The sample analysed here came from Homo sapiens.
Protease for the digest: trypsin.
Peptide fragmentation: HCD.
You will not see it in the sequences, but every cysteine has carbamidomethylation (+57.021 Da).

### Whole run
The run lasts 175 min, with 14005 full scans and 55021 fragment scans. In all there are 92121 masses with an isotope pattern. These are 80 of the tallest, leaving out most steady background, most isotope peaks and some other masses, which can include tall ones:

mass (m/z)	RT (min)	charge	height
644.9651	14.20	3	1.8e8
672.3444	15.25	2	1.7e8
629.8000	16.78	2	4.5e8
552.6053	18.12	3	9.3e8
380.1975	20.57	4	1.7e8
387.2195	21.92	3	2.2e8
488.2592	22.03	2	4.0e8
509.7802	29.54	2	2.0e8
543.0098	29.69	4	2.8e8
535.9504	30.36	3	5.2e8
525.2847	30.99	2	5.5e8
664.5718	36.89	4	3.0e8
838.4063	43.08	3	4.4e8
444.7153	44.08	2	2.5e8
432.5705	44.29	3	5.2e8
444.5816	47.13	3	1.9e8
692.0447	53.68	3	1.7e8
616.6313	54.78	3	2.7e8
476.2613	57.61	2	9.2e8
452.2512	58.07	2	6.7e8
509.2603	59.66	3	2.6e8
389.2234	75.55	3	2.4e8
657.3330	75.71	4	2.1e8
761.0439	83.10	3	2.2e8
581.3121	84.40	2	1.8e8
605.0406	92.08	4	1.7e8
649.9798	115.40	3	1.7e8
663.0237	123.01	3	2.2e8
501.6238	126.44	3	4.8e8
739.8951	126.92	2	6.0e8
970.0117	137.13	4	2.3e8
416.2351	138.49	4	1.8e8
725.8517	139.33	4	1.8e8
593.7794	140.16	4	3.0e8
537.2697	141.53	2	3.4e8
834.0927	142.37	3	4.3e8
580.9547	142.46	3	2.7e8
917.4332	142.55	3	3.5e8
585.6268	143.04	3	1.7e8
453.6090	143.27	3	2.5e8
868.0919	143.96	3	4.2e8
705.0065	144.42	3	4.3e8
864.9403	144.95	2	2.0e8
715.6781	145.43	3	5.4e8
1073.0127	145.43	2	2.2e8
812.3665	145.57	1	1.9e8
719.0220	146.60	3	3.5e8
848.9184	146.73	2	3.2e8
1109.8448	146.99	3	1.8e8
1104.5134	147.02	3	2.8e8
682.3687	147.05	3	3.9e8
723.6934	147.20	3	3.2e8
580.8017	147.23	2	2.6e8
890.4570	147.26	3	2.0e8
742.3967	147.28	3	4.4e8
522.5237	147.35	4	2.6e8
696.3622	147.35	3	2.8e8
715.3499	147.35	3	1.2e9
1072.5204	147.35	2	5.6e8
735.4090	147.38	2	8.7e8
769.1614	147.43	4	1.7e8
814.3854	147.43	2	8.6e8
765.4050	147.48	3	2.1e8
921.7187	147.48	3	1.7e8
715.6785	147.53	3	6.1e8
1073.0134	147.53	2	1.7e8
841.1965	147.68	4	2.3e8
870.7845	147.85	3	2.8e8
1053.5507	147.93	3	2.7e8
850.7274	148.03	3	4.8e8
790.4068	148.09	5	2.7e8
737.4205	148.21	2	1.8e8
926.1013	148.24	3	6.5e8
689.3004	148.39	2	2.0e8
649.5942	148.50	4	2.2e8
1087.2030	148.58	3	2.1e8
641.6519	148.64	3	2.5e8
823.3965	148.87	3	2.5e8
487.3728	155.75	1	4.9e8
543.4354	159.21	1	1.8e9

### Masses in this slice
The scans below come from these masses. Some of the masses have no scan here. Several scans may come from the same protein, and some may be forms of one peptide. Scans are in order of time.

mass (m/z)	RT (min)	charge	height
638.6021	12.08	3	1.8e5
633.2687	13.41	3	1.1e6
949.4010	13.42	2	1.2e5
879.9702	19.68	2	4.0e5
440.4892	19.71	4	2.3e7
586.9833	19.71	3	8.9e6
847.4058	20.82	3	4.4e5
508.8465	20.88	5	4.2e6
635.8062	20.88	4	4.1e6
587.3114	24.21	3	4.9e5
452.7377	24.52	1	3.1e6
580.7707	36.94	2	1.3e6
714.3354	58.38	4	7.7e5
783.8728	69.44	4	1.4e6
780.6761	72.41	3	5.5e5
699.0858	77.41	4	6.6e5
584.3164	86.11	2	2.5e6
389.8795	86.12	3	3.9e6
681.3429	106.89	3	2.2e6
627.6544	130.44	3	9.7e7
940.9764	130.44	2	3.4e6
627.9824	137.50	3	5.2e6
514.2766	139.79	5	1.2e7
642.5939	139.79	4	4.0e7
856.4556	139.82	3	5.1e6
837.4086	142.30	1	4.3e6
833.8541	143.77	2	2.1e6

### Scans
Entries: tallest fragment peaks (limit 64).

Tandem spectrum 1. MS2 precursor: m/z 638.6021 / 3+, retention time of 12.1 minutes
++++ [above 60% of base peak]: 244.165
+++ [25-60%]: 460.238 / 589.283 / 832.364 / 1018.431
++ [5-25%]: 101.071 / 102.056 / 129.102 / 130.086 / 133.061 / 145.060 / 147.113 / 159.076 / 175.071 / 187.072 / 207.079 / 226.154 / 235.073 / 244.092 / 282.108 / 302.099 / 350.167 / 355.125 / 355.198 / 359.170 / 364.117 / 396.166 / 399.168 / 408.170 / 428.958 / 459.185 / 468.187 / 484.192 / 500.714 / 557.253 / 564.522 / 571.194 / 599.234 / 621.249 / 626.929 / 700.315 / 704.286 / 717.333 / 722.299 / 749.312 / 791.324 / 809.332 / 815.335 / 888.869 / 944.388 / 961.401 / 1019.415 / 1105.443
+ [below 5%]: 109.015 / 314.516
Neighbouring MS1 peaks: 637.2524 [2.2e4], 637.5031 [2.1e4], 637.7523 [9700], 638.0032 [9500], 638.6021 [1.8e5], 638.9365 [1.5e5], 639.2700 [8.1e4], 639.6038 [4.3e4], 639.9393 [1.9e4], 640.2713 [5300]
Candidates, best first: {"M[+15.9949]SEKETSSGEDQESEPK": "almost certain, 99%"}
Protein: Rab effector MyRIP (MYRIP, Q8NFW9)
Annotation: {"147.113": "y(1)+", "244.165": "y(2)+", "460.238": "y(4)+", "589.283": "y(5)+", "717.333": "y(6)+", "359.170": "y(6)++", "832.364": "y(7)+", "961.401": "y(8)+", "1018.431": "y(9)+", "1105.443": "y(10)+", "235.073": "b(2)+", "364.117": "b(3)+", "621.249": "b(5)+", "722.299": "b(6)+", "809.332": "b(7)+", "599.234": "b(11)++", "129.102": "y(1)-H2O+", "130.086": "y(1)-NH3+", "226.154": "y(2)-H2O+", "355.198": "y(3)-H2O+", "700.315": "y(6)-NH3+", "350.167": "y(6)-H2O++", "815.335": "y(7)-NH3+", "408.170": "y(7)-NH3++", "944.388": "y(8)-NH3+", "500.714": "y(9)-H2O++", "557.253": "b(5)-CH4SO+", "704.286": "b(6)-H2O+", "791.324": "b(7)-H2O+", "396.166": "b(7)-H2O++", "468.187": "b(9)-H2O++", "207.079": "a(2)+", "145.060": "int(SG)", "159.076": "int(GE-CO)", "175.071": "int(SS)", "187.072": "int(GE)", "244.092": "int(DQ)", "302.099": "int(GED)", "101.071": "immonium Q", "102.056": "immonium E"}

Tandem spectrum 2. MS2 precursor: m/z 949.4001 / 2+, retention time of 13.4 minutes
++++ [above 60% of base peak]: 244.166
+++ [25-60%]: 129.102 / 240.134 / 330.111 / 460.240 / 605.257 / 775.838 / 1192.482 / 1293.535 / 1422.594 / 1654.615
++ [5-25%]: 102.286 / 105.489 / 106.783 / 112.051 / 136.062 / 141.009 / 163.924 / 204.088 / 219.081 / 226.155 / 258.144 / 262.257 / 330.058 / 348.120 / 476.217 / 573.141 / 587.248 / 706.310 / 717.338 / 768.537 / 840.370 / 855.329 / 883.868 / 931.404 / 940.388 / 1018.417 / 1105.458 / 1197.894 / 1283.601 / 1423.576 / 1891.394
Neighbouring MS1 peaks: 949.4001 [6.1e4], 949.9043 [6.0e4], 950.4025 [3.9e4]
Relative to scan 1, this peptide measures about 16.00 Da lighter. The peaks in common include scan 1's y(2)+, y(4)+, y(6)+, y(9)+ and y(10)+. Shifted by that mass: scan 1's b(2)+ to 219.081, b(3)+ to 348.120, b(5)+ to 605.257, b(6)+ to 706.310.
Candidates, best first: {"MSEKETSSGEDQESEPK": "almost certain, 99%"}
Protein: Rab effector MyRIP (MYRIP, Q8NFW9)
Annotation: {"244.166": "y(2)+", "460.240": "y(4)+", "717.338": "y(6)+", "1018.417": "y(9)+", "1105.458": "y(10)+", "1192.482": "y(11)+", "1293.535": "y(12)+", "1422.594": "y(13)+", "775.838": "y(14)++", "840.370": "y(15)++", "883.868": "y(16)++", "219.081": "b(2)+", "348.120": "b(3)+", "476.217": "b(4)+", "605.257": "b(5)+", "706.310": "b(6)+", "1654.615": "b(15)+", "129.102": "y(1)-H2O+", "226.155": "y(2)-H2O+", "330.111": "b(3)-H2O+", "587.248": "b(5)-H2O+", "940.388": "p-H2O++", "240.134": "int(EK-H2O)", "258.144": "int(EK)"}

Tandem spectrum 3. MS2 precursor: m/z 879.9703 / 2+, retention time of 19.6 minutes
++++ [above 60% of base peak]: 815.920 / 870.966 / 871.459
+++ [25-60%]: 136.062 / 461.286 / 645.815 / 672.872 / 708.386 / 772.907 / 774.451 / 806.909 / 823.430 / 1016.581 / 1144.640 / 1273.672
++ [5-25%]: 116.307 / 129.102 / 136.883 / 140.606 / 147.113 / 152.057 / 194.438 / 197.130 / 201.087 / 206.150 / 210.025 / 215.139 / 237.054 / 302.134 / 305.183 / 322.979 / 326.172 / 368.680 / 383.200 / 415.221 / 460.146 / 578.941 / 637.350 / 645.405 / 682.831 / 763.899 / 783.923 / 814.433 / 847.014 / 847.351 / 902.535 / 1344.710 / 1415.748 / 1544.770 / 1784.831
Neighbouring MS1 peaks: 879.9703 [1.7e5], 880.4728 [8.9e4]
Candidates, best first: {"LTEAAEQNKEAIRSAK": "almost certain, 99%"}
Protein: Neurofilament medium polypeptide (NEFM, P07197)
Annotation: {"147.113": "y(1)+", "305.183": "y(3)+", "461.286": "y(4)+", "645.405": "y(6)+", "774.451": "y(7)+", "902.535": "y(8)+", "1016.581": "y(9)+", "1144.640": "y(10)+", "1273.672": "y(11)+", "637.350": "y(11)++", "1344.710": "y(12)+", "672.872": "y(12)++", "1415.748": "y(13)+", "708.386": "y(13)++", "772.907": "y(14)++", "823.430": "y(15)++", "215.139": "b(2)+", "415.221": "b(4)+", "806.909": "b(15)++", "129.102": "y(1)-H2O+", "763.899": "y(14)-H2O++", "814.433": "y(15)-H2O++", "197.130": "b(2)-H2O+", "326.172": "b(3)-H2O+", "870.966": "p-H2O++", "871.459": "p-NH3++", "201.087": "int(EA)", "302.134": "int(TEA)"}

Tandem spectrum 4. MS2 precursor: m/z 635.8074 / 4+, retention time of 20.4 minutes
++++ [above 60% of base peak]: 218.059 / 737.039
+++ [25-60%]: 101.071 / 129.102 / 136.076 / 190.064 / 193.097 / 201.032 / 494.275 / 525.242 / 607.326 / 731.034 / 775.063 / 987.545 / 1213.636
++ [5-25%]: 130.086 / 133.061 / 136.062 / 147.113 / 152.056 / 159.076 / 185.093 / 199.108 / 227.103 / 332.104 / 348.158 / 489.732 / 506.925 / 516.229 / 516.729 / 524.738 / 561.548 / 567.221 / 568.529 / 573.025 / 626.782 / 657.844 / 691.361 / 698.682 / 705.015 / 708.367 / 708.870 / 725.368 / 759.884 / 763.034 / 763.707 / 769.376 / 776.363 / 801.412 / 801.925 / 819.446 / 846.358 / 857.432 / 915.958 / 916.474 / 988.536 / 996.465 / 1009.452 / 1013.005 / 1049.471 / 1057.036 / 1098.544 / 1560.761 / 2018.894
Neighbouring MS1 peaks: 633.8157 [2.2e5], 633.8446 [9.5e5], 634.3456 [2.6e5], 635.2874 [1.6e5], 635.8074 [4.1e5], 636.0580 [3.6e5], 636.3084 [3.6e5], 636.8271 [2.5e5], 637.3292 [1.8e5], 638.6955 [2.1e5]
Candidates, best first: {"GCNPSGHTQSVTTPEPAKEGTKEK": "almost certain, 99%"}
Protein: Breast carcinoma-amplified sequence 1 (BCAS1, O75363)
Annotation: {"147.113": "y(1)+", "691.361": "y(6)+", "819.446": "y(7)+", "987.545": "y(9)+", "494.275": "y(9)++", "1213.636": "y(11)+", "607.326": "y(11)++", "657.844": "y(12)++", "708.367": "y(13)++", "801.412": "y(15)++", "915.958": "y(17)++", "1013.005": "y(19)++", "737.039": "y(21)+++", "775.063": "y(22)+++", "218.059": "b(2)+", "332.104": "b(3)+", "129.102": "y(1)-H2O+", "130.086": "y(1)-NH3+", "2018.894": "b(20)-NH3+", "1009.452": "b(20)-H2O++", "190.064": "a(2)+", "159.076": "int(GT)", "185.093": "int(PS)", "199.108": "int(TP)", "227.103": "int(PE)", "101.071": "immonium Q", "708.870": "y(13)++ isotope"}

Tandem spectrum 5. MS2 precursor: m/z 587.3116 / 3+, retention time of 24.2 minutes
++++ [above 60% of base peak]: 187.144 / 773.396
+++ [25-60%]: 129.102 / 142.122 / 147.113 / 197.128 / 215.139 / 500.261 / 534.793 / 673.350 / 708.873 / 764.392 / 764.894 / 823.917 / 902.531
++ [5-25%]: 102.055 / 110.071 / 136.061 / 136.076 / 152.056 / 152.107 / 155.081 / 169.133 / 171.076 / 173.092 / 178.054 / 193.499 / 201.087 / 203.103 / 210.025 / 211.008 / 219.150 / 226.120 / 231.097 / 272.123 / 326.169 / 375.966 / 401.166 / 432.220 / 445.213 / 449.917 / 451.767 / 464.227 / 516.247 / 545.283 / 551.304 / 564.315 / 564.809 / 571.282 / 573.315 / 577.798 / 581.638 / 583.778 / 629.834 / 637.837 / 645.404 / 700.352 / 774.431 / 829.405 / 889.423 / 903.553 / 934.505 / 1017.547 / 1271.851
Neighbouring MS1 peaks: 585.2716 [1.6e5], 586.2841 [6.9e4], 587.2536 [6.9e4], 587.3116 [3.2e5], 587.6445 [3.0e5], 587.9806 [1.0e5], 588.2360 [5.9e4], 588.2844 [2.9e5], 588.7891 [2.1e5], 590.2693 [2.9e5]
Compared with scan 3, this peptide measures about 0.99 Da heavier. The peaks in common include scan 3's b(2)+, y(1)+, y(6)+ and y(8)+. Shifted by that mass, divided by the ion's charge: that scan's y(11)++ to 637.837, y(12)++ to 673.350, y(13)++ to 708.873, y(14)++ to 773.396, y(15)++ to 823.917.
Candidates, best first: {"LTEAAEQN[+0.9840]KEAIRSAK": "highly likely, 95%"}
Protein: Neurofilament medium polypeptide (NEFM, P07197)
Annotation: {"147.113": "y(1)+", "645.404": "y(6)+", "902.531": "y(8)+", "451.767": "y(8)++", "573.315": "y(10)++", "637.837": "y(11)++", "673.350": "y(12)++", "708.873": "y(13)++", "773.396": "y(14)++", "823.917": "y(15)++", "215.139": "b(2)+", "129.102": "y(1)-H2O+", "564.315": "y(10)-H2O++", "564.809": "y(10)-NH3++", "700.352": "y(13)-NH3++", "764.392": "y(14)-H2O++", "197.128": "b(2)-H2O+", "326.169": "b(3)-H2O+", "187.144": "a(2)+", "581.638": "p-NH3+++", "173.092": "int(EA-CO)", "201.087": "int(EA)", "203.103": "int(TE-CO)", "231.097": "int(TE)", "272.123": "int(EAA)", "401.166": "int(EAAE)", "102.055": "immonium E", "764.894": "y(14)-H2O++ isotope"}

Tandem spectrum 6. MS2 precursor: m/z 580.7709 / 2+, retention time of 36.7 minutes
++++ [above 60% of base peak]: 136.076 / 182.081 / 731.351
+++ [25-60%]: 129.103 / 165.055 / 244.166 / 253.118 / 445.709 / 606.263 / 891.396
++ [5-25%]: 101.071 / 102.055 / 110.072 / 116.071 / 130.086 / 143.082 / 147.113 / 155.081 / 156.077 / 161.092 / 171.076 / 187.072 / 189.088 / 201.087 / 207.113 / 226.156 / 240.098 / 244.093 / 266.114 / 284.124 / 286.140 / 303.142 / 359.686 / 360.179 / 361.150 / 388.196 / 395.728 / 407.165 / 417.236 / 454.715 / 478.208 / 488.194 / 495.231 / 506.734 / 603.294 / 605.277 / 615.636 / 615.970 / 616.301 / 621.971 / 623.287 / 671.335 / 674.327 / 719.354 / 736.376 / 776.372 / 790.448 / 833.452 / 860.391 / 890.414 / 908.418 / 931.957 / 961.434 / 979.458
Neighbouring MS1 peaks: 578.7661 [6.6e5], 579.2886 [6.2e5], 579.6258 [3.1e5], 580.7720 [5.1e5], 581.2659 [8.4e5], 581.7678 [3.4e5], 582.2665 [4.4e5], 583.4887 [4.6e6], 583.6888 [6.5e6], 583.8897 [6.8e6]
Candidates, best first: {"QASHAQLGDAY": "almost certain, 99%"}
Protein: Neurofilament medium polypeptide (NEFM, P07197)
Annotation: {"182.081": "y(1)+", "253.118": "y(2)+", "961.434": "y(9)+", "495.231": "b(5)+", "623.287": "b(6)+", "736.376": "b(7)+", "908.418": "b(9)+", "454.715": "b(9)++", "979.458": "b(10)+", "407.165": "b(4)-NH3+", "478.208": "b(5)-NH3+", "605.277": "b(6)-H2O+", "606.263": "b(6)-NH3+", "303.142": "b(6)-H2O++", "719.354": "b(7)-NH3+", "359.686": "b(7)-H2O++", "360.179": "b(7)-NH3++", "776.372": "b(8)-NH3+", "388.196": "b(8)-H2O++", "890.414": "b(9)-H2O+", "891.396": "b(9)-NH3+", "445.709": "b(9)-H2O++", "101.071": "a(1)+", "187.072": "int(DA)", "244.093": "int(GDA)", "286.140": "int(LGD)", "110.072": "immonium H", "136.076": "immonium Y"}

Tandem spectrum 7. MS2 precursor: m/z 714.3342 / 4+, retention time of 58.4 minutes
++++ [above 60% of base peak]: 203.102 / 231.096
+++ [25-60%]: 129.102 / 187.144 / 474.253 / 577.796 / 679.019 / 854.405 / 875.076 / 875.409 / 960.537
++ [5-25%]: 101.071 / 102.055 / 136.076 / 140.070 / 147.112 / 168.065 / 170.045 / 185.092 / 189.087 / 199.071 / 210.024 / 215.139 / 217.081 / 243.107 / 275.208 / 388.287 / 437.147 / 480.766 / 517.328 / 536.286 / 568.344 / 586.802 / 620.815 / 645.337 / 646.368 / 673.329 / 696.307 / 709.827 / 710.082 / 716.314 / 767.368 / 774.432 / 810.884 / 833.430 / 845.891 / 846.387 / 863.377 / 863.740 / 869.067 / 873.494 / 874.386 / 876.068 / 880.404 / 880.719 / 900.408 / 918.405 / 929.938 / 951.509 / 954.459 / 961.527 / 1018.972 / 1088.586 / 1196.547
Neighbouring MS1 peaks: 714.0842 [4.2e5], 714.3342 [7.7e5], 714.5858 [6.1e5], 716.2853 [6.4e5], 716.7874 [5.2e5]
Candidates, best first: {"TESENQKESLSSEDNSQSVQEELKK with an M+1 precursor": "highly likely, 85%", "TESEN[+0.9840]QKESLSSEDNSQSVQEELKK": "less likely, 10%"}
Protein: Rab effector MyRIP (MYRIP, Q8NFW9)
Annotation for the first candidate: {"147.112": "y(1)+", "275.208": "y(2)+", "388.287": "y(3)+", "517.328": "y(4)+", "646.368": "y(5)+", "774.432": "y(6)+", "873.494": "y(7)+", "960.537": "y(8)+", "480.766": "y(8)++", "1088.586": "y(9)+", "645.337": "y(11)++", "767.368": "y(13)++", "810.884": "y(14)++", "854.405": "y(15)++", "954.459": "y(17)++", "1018.972": "y(18)++", "875.076": "y(23)+++", "231.096": "b(2)+", "129.102": "y(1)-H2O+", "536.286": "y(9)-NH3++", "845.891": "y(15)-NH3++", "716.314": "b(13)-H2O++", "203.102": "a(2)+", "709.827": "p-NH3++++", "189.087": "int(ES-CO)", "199.071": "int(ES-H2O)", "217.081": "int(ES)", "243.107": "int(NQ)", "101.071": "immonium Q", "102.055": "immonium E", "710.082": "p-NH3++++ isotope", "846.387": "y(15)-NH3++ isotope", "875.409": "y(23)+++ isotope"}

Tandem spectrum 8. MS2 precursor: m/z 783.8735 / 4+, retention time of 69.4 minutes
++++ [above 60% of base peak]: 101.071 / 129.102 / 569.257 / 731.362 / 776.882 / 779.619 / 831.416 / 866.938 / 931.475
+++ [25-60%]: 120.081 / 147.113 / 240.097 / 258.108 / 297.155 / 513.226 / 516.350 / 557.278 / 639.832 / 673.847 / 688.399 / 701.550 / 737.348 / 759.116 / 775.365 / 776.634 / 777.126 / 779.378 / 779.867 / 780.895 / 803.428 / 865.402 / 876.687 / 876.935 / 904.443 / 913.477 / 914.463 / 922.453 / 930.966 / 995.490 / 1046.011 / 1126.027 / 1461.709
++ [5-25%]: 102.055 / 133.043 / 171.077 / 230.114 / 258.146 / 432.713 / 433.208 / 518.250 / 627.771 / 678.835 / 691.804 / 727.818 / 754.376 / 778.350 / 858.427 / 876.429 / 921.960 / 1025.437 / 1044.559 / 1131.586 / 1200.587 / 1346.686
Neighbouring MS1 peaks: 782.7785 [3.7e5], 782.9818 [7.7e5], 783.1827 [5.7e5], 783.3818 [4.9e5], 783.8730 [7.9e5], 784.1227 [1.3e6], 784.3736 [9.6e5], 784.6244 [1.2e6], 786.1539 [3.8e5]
Candidates, best first: {"QEAKEPAQCTEQATVDTNSLQN[+0.9840]GDKLQK": "almost certain, 99%"}
Protein: Breast carcinoma-amplified sequence 1 (BCAS1, O75363)
Annotation: {"147.113": "y(1)+", "516.350": "y(4)+", "688.399": "y(6)+", "803.428": "y(7)+", "931.475": "y(8)+", "1044.559": "y(9)+", "1131.586": "y(10)+", "1346.686": "y(12)+", "673.847": "y(12)++", "1461.709": "y(13)+", "731.362": "y(13)++", "780.895": "y(14)++", "831.416": "y(15)++", "866.938": "y(16)++", "930.966": "y(17)++", "995.490": "y(18)++", "1046.011": "y(19)++", "1126.027": "y(20)++", "258.108": "b(2)+", "754.376": "b(7)+", "129.102": "y(1)-H2O+", "258.146": "y(2)-NH3+", "913.477": "y(8)-H2O+", "914.463": "y(8)-NH3+", "858.427": "y(16)-NH3++", "921.960": "y(17)-H2O++", "922.453": "y(17)-NH3++", "240.097": "b(2)-H2O+", "569.257": "b(5)-NH3+", "737.348": "b(7)-NH3+", "865.402": "b(8)-NH3+", "432.713": "b(8)-H2O++", "433.208": "b(8)-NH3++", "1025.437": "b(9)-NH3+", "513.226": "b(9)-NH3++", "627.771": "b(11)-H2O++", "691.804": "b(12)-H2O++", "727.818": "b(13)-NH3++", "101.071": "a(1)+", "230.114": "a(2)+", "779.378": "p-H2O++++", "779.619": "p-NH3++++", "297.155": "int(PAQ)", "102.055": "immonium E", "133.043": "immonium C(cam)", "779.867": "p-NH3++++ isotope"}

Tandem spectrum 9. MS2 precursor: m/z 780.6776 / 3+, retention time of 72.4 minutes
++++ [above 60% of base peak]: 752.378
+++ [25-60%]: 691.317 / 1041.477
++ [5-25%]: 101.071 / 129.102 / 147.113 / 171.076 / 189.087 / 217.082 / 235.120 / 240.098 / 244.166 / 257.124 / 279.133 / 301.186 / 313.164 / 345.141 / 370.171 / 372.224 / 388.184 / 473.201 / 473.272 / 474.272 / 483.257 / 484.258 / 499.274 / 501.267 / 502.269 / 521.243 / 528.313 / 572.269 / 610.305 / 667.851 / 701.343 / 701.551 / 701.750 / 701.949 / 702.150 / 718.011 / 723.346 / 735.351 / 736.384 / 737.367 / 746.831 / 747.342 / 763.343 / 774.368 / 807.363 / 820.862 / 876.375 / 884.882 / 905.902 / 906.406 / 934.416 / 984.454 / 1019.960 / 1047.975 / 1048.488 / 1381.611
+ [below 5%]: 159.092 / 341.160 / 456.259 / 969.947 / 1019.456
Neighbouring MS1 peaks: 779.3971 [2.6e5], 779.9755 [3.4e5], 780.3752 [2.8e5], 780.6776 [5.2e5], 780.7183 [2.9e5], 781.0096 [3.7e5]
Candidates, best first: {"SEQQVEEEPGWPHPQSCSTK": "highly likely, 90%"}
Protein: Rab effector MyRIP (MYRIP, Q8NFW9)
Annotation: {"147.113": "y(1)+", "807.363": "y(7)+", "1041.477": "y(9)+", "521.243": "y(9)++", "1381.611": "y(12)+", "691.317": "y(12)++", "884.882": "y(15)++", "934.416": "y(16)++", "217.082": "b(2)+", "345.141": "b(3)+", "473.201": "b(4)+", "572.269": "b(5)+", "129.102": "y(1)-H2O+", "159.092": "y(3)-H2O++", "746.831": "y(13)-H2O++", "876.375": "y(15)-NH3++", "189.087": "a(2)+", "341.160": "int(PGW)", "101.071": "immonium Q"}

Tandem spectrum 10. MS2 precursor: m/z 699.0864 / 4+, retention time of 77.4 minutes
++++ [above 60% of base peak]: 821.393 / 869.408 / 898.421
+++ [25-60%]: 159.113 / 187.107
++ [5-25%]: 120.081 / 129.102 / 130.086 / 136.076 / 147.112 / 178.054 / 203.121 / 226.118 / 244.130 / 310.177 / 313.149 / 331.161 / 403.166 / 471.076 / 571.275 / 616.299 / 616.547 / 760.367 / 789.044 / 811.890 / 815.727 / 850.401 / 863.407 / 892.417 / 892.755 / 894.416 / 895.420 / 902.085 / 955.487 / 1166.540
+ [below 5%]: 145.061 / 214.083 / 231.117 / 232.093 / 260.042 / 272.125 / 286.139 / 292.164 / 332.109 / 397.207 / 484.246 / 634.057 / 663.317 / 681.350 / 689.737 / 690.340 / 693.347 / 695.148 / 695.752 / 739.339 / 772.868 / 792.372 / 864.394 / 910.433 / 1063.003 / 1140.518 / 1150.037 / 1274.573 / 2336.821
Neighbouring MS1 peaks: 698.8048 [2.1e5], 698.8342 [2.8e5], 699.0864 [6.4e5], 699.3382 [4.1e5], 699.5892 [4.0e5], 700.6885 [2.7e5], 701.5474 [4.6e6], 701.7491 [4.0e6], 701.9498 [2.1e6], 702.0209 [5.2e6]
Candidates, best first: {"VSGSPSSGFRSQSWSRGSPSTVSSSYK with an M+1 precursor": "highly likely, 90%"}
Protein: Neurofilament medium polypeptide (NEFM, P07197)
Annotation: {"147.112": "y(1)+", "310.177": "y(2)+", "397.207": "y(3)+", "484.246": "y(4)+", "571.275": "y(5)+", "286.139": "y(5)++", "789.044": "y(22)+++", "821.393": "y(23)+++", "850.401": "y(24)+++", "869.408": "y(25)+++", "898.421": "y(26)+++", "187.107": "b(2)+", "244.130": "b(3)+", "331.161": "b(4)+", "129.102": "y(1)-H2O+", "130.086": "y(1)-NH3+", "292.164": "y(2)-H2O+", "663.317": "y(13)-NH3++", "863.407": "y(16)-H2O++", "226.118": "b(3)-H2O+", "313.149": "b(4)-H2O+", "910.433": "b(18)-H2O++", "159.113": "a(2)+", "145.061": "int(SG)", "214.083": "int(SGS-H2O)", "232.093": "int(SGS)", "272.125": "int(SPS)", "120.081": "immonium F", "136.076": "immonium Y"}

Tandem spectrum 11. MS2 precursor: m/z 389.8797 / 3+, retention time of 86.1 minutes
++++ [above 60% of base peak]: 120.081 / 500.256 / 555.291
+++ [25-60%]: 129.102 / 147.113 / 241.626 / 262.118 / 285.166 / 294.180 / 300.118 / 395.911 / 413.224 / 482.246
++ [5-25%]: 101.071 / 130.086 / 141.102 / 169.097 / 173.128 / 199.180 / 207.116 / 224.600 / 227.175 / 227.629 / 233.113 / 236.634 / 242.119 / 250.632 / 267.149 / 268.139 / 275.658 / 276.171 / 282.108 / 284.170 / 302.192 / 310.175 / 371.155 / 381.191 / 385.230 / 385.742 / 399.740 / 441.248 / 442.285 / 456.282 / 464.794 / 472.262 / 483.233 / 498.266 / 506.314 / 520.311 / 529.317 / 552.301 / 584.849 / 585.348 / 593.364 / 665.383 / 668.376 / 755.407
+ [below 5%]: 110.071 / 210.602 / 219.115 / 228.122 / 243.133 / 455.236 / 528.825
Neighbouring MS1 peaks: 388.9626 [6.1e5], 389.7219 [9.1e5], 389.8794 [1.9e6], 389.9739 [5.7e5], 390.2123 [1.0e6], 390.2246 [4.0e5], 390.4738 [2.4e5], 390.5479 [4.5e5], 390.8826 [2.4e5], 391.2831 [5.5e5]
Candidates, best first: {"RQQSLGGFFK": "almost certain, 99%"}
Protein: Breast carcinoma-amplified sequence 1 (BCAS1, O75363)
Annotation: {"147.113": "y(1)+", "294.180": "y(2)+", "441.248": "y(3)+", "498.266": "y(4)+", "555.291": "y(5)+", "668.376": "y(6)+", "755.407": "y(7)+", "285.166": "b(2)+", "413.224": "b(3)+", "207.116": "b(3)++", "500.256": "b(4)+", "250.632": "b(4)++", "129.102": "y(1)-H2O+", "130.086": "y(1)-NH3+", "276.171": "y(2)-H2O+", "268.139": "b(2)-NH3+", "482.246": "b(4)-H2O+", "483.233": "b(4)-NH3+", "241.626": "b(4)-H2O++", "242.119": "b(4)-NH3++", "385.230": "a(3)+", "472.262": "a(4)+", "262.118": "int(GGF)", "101.071": "immonium Q", "120.081": "immonium F"}

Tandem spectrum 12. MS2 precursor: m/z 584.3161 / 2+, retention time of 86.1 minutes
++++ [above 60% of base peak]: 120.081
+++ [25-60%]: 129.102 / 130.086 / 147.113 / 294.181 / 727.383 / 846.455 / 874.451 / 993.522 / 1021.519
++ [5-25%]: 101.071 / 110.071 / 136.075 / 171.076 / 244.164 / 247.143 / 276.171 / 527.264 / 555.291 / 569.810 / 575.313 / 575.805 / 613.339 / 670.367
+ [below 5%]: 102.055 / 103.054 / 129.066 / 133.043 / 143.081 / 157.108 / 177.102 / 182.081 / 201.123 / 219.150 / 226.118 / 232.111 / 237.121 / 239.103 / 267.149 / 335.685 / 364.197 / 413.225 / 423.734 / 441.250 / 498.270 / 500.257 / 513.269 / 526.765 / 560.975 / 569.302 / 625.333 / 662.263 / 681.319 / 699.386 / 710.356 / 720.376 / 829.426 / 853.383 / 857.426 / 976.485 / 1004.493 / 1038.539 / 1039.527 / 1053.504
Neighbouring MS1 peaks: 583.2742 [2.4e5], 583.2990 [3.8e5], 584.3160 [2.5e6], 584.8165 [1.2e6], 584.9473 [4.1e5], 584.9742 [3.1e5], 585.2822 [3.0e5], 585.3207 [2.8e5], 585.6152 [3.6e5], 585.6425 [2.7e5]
The same neutral mass as scan 11, in a different charge state and at about the same time. Recurring here: scan 11's b(3)+, b(4)+, y(1)+, y(2)+, y(3)+, y(4)+ and y(5)+.
Candidates, best first: {"RQQSLGGFFK": "almost certain, 99%"}
Protein: Breast carcinoma-amplified sequence 1 (BCAS1, O75363)
Annotation: {"147.113": "y(1)+", "294.181": "y(2)+", "441.250": "y(3)+", "498.270": "y(4)+", "555.291": "y(5)+", "413.225": "b(3)+", "500.257": "b(4)+", "613.339": "b(5)+", "670.367": "b(6)+", "335.685": "b(6)++", "727.383": "b(7)+", "364.197": "b(7)++", "874.451": "b(8)+", "1021.519": "b(9)+", "129.102": "y(1)-H2O+", "130.086": "y(1)-NH3+", "276.171": "y(2)-H2O+", "993.522": "y(9)-H2O+", "710.356": "b(7)-NH3+", "857.426": "b(8)-NH3+", "1004.493": "b(9)-NH3+", "699.386": "a(7)+", "846.455": "a(8)+", "575.313": "p-H2O++", "575.805": "p-NH3++", "201.123": "int(SL)", "101.071": "immonium Q", "120.081": "immonium F"}

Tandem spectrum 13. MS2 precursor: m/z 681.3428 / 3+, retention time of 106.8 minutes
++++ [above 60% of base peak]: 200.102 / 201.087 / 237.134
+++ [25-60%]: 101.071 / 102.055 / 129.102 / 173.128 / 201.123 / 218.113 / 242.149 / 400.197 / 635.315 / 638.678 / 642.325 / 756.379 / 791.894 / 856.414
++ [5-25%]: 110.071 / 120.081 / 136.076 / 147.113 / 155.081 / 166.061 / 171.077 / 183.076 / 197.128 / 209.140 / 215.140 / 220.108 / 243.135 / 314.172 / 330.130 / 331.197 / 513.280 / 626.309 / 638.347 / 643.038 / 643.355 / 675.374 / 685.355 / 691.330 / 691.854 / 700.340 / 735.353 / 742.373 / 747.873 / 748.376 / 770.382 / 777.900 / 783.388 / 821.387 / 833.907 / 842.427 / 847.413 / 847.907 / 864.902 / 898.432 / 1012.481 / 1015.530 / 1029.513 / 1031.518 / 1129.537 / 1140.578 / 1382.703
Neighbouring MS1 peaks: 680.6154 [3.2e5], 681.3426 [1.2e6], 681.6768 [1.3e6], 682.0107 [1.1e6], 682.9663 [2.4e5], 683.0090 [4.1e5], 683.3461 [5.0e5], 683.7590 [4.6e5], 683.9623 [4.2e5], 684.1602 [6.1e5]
Candidates, best first: {"VHYLEQQNKEIEAEIQA": "almost certain, 99%"}
Protein: Neurofilament medium polypeptide (NEFM, P07197)
Annotation: {"218.113": "y(2)+", "331.197": "y(3)+", "237.134": "b(2)+", "400.197": "b(3)+", "513.280": "b(4)+", "642.325": "b(5)+", "770.382": "b(6)+", "898.432": "b(7)+", "1012.481": "b(8)+", "1140.578": "b(9)+", "635.315": "b(10)++", "1382.703": "b(11)+", "691.854": "b(11)++", "756.379": "b(12)++", "791.894": "b(13)++", "856.414": "b(14)++", "200.102": "y(2)-H2O+", "201.087": "y(2)-NH3+", "314.172": "y(3)-NH3+", "626.309": "b(10)-H2O++", "783.388": "b(13)-NH3++", "847.413": "b(14)-H2O++", "847.907": "b(14)-NH3++", "209.140": "a(2)+", "215.140": "int(LE-CO)", "242.149": "int(IQ)", "243.135": "int(LE)", "330.130": "int(EAE)", "101.071": "immonium Q", "102.055": "immonium E", "110.071": "immonium H", "136.076": "immonium Y"}

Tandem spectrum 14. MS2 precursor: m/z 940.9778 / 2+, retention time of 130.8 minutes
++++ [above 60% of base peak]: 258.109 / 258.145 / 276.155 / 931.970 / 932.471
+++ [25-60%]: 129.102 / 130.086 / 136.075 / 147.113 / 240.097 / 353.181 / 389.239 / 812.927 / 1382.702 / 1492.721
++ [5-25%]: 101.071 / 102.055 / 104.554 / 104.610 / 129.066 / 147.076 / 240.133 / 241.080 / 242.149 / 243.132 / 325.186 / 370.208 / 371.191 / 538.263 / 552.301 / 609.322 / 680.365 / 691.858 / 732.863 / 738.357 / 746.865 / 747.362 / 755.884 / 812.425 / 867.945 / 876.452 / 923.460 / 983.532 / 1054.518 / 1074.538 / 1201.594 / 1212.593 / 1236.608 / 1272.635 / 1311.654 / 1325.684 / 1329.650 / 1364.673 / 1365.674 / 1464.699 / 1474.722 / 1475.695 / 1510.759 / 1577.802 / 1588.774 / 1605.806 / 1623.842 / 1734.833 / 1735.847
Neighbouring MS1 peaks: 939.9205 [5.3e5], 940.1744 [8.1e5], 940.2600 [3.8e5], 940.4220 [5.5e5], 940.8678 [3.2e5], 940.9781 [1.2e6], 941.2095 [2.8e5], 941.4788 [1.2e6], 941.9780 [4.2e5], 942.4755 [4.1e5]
Candidates, best first: {"EQLQGLNDRFAGYIEK": "almost certain, 99%"}
Protein: Neurofilament medium polypeptide (NEFM, P07197)
Annotation: {"147.113": "y(1)+", "276.155": "y(2)+", "389.239": "y(3)+", "552.301": "y(4)+", "609.322": "y(5)+", "680.365": "y(6)+", "983.532": "y(8)+", "1212.593": "y(10)+", "1325.684": "y(11)+", "1382.702": "y(12)+", "691.858": "y(12)++", "1510.759": "y(13)+", "755.884": "y(13)++", "1623.842": "y(14)+", "812.425": "y(14)++", "876.452": "y(15)++", "258.109": "b(2)+", "371.191": "b(3)+", "1054.518": "b(9)+", "1201.594": "b(10)+", "1272.635": "b(11)+", "1329.650": "b(12)+", "1492.721": "b(13)+", "746.865": "b(13)++", "1605.806": "b(14)+", "1734.833": "b(15)+", "129.102": "y(1)-H2O+", "130.086": "y(1)-NH3+", "258.145": "y(2)-H2O+", "1365.674": "y(12)-NH3+", "747.362": "y(13)-NH3++", "867.945": "y(15)-NH3++", "240.097": "b(2)-H2O+", "241.080": "b(2)-NH3+", "353.181": "b(3)-H2O+", "538.263": "b(5)-H2O+", "1311.654": "b(12)-H2O+", "1474.722": "b(13)-H2O+", "1475.695": "b(13)-NH3+", "738.357": "b(13)-NH3++", "1588.774": "b(14)-NH3+", "102.055": "a(1)+", "1577.802": "a(14)+", "931.970": "p-H2O++", "932.471": "p-NH3++", "129.066": "int(AG)", "242.149": "int(QL)", "243.132": "int(IE)", "370.208": "int(QLQ)", "101.071": "immonium Q", "136.075": "immonium Y", "812.927": "y(14)++ isotope", "1735.847": "b(15)+ isotope"}

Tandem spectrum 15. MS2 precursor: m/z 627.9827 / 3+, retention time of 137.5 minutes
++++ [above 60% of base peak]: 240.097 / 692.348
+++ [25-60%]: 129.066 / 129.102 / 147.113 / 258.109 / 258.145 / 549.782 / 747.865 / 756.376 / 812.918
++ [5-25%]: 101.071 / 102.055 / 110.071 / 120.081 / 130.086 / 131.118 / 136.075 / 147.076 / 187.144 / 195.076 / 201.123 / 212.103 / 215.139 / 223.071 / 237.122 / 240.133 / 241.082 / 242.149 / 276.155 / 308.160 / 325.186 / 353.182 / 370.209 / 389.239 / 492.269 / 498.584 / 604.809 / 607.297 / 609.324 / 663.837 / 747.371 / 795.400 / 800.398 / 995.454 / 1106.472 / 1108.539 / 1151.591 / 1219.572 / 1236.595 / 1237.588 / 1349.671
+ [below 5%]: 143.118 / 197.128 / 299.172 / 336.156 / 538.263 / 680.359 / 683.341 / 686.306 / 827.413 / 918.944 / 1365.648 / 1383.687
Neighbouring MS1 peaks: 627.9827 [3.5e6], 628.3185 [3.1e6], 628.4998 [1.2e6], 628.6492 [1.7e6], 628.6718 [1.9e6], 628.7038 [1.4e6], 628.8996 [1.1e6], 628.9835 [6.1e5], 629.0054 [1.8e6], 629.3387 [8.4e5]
Against scan 14, this peptide measures about 0.99 Da heavier. The peaks in common include scan 14's b(2)+, y(1)+, y(2)+, y(3)+, y(5)+ and y(6)+. Shifted by that mass, divided by the ion's charge: that scan's y(12)+ to 1383.687, y(12)++ to 692.348, y(13)++ to 756.376, y(14)++ to 812.918.
Candidates, best first: {"EQLQGLN[+0.9840]DRFAGYIEK": "almost certain, 99%"}
Protein: Neurofilament medium polypeptide (NEFM, P07197)
Annotation: {"147.113": "y(1)+", "276.155": "y(2)+", "389.239": "y(3)+", "609.324": "y(5)+", "680.359": "y(6)+", "492.269": "y(8)++", "549.782": "y(9)++", "607.297": "y(10)++", "663.837": "y(11)++", "1383.687": "y(12)+", "692.348": "y(12)++", "756.376": "y(13)++", "812.918": "y(14)++", "258.109": "b(2)+", "129.102": "y(1)-H2O+", "130.086": "y(1)-NH3+", "258.145": "y(2)-H2O+", "683.341": "y(12)-H2O++", "747.371": "y(13)-H2O++", "747.865": "y(13)-NH3++", "240.097": "b(2)-H2O+", "241.082": "b(2)-NH3+", "353.182": "b(3)-H2O+", "538.263": "b(5)-H2O+", "102.055": "a(1)+", "129.066": "int(AG)", "242.149": "int(QL)", "299.172": "int(LQG)", "370.209": "int(QLQ)", "101.071": "immonium Q", "120.081": "immonium F", "136.075": "immonium Y"}

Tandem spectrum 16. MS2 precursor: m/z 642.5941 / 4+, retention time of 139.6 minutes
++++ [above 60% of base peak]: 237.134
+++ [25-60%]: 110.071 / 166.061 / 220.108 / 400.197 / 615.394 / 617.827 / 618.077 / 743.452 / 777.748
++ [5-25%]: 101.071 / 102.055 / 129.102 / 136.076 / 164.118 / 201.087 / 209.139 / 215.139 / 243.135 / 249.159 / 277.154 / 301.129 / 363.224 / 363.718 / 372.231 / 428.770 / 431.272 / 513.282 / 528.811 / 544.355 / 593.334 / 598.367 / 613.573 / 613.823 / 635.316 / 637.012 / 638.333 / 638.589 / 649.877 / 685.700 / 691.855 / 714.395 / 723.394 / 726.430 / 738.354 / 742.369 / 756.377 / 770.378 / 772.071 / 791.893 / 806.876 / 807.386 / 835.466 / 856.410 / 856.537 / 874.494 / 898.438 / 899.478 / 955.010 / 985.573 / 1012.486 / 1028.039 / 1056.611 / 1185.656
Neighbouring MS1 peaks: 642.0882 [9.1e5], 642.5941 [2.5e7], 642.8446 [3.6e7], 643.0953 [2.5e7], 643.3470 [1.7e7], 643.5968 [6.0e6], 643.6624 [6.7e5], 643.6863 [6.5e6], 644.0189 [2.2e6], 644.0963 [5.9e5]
Relative to scan 13, this peptide measures about 525.34 Da heavier. Shared peaks include that scan's b(6)+, b(7)+, b(8)+, b(10)++, b(11)++, b(12)++, b(13)++ and b(14)++. Shifted by that mass: scan 13's y(2)+ to 743.452 (y(6)+ here), y(3)+ to 856.537 (y(7)+ here).
Candidates, best first: {"VHYLEQQNKEIEAEIQALRQK": "almost certain, 99%"}
Protein: Neurofilament medium polypeptide (NEFM, P07197)
Annotation: {"431.272": "y(3)+", "544.355": "y(4)+", "615.394": "y(5)+", "743.452": "y(6)+", "372.231": "y(6)++", "856.537": "y(7)+", "428.770": "y(7)++", "985.573": "y(8)+", "1056.611": "y(9)+", "528.811": "y(9)++", "1185.656": "y(10)+", "593.334": "y(10)++", "649.877": "y(11)++", "714.395": "y(12)++", "835.466": "y(14)++", "1028.039": "y(17)++", "685.700": "y(17)+++", "723.394": "y(18)+++", "777.748": "y(19)+++", "617.827": "y(20)++++", "237.134": "b(2)+", "400.197": "b(3)+", "513.282": "b(4)+", "770.378": "b(6)+", "898.438": "b(7)+", "1012.486": "b(8)+", "635.316": "b(10)++", "691.855": "b(11)++", "756.377": "b(12)++", "791.893": "b(13)++", "856.410": "b(14)++", "129.102": "y(1)-H2O+", "598.367": "y(5)-NH3+", "726.430": "y(6)-NH3+", "363.718": "y(6)-NH3++", "955.010": "y(16)-NH3++", "209.139": "a(2)+", "638.333": "p-NH3++++", "201.087": "int(EA)", "215.139": "int(LE-CO)", "243.135": "int(LE)", "249.159": "int(YL-CO)", "277.154": "int(YL)", "301.129": "int(HY)", "101.071": "immonium Q", "102.055": "immonium E", "110.071": "immonium H", "136.076": "immonium Y", "618.077": "y(20)++++ isotope", "638.589": "p-NH3++++ isotope"}

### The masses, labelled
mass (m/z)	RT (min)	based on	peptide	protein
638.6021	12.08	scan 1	M[+15.9949]SEKETSSGEDQESEPK	MYRIP
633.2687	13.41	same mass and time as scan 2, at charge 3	MSEKETSSGEDQESEPK	MYRIP
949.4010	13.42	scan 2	MSEKETSSGEDQESEPK	MYRIP
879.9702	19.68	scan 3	LTEAAEQNKEAIRSAK	NEFM
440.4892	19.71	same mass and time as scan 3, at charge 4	LTEAAEQNKEAIRSAK	NEFM
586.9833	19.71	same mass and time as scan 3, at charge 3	LTEAAEQNKEAIRSAK	NEFM
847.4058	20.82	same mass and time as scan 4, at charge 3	GCNPSGHTQSVTTPEPAKEGTKEK	BCAS1
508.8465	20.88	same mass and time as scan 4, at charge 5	GCNPSGHTQSVTTPEPAKEGTKEK	BCAS1
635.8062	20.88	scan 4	GCNPSGHTQSVTTPEPAKEGTKEK	BCAS1
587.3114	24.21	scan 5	LTEAAEQN[+0.9840]KEAIRSAK	NEFM
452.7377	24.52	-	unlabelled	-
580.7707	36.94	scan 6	QASHAQLGDAY	NEFM
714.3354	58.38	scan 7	TESENQKESLSSEDNSQSVQEELKK with an M+1 precursor	MYRIP
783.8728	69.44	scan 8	QEAKEPAQCTEQATVDTNSLQN[+0.9840]GDKLQK	BCAS1
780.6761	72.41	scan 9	SEQQVEEEPGWPHPQSCSTK	MYRIP
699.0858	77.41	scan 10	VSGSPSSGFRSQSWSRGSPSTVSSSYK with an M+1 precursor	NEFM
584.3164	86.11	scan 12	RQQSLGGFFK	BCAS1
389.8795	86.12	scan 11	RQQSLGGFFK	BCAS1
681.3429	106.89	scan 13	VHYLEQQNKEIEAEIQA	NEFM
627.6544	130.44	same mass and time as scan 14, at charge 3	EQLQGLNDRFAGYIEK	NEFM
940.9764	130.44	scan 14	EQLQGLNDRFAGYIEK	NEFM
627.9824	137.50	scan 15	EQLQGLN[+0.9840]DRFAGYIEK	NEFM
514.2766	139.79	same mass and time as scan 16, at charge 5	VHYLEQQNKEIEAEIQALRQK	NEFM
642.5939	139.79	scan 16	VHYLEQQNKEIEAEIQALRQK	NEFM
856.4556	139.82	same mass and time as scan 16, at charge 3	VHYLEQQNKEIEAEIQALRQK	NEFM
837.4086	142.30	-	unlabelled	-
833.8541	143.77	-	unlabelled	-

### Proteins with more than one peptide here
- Scans 1, 2, 7 and 9: 3 peptides of Rab effector MyRIP (MYRIP, Q8NFW9). These scans cover residues 252-271 and 594-635 of its 859 residues.
- Scans 3, 5, 6, 10, 13, 14, 15 and 16: 6 peptides of Neurofilament medium polypeptide (NEFM, P07197). These scans cover residues 27-53, 103-150 and 299-314 of its 916 residues.
- Scans 4, 8, 11 and 12: 3 peptides of Breast carcinoma-amplified sequence 1 (BCAS1, O75363). These scans cover residues 342-365, 517-544 and 549-558 of its 584 residues.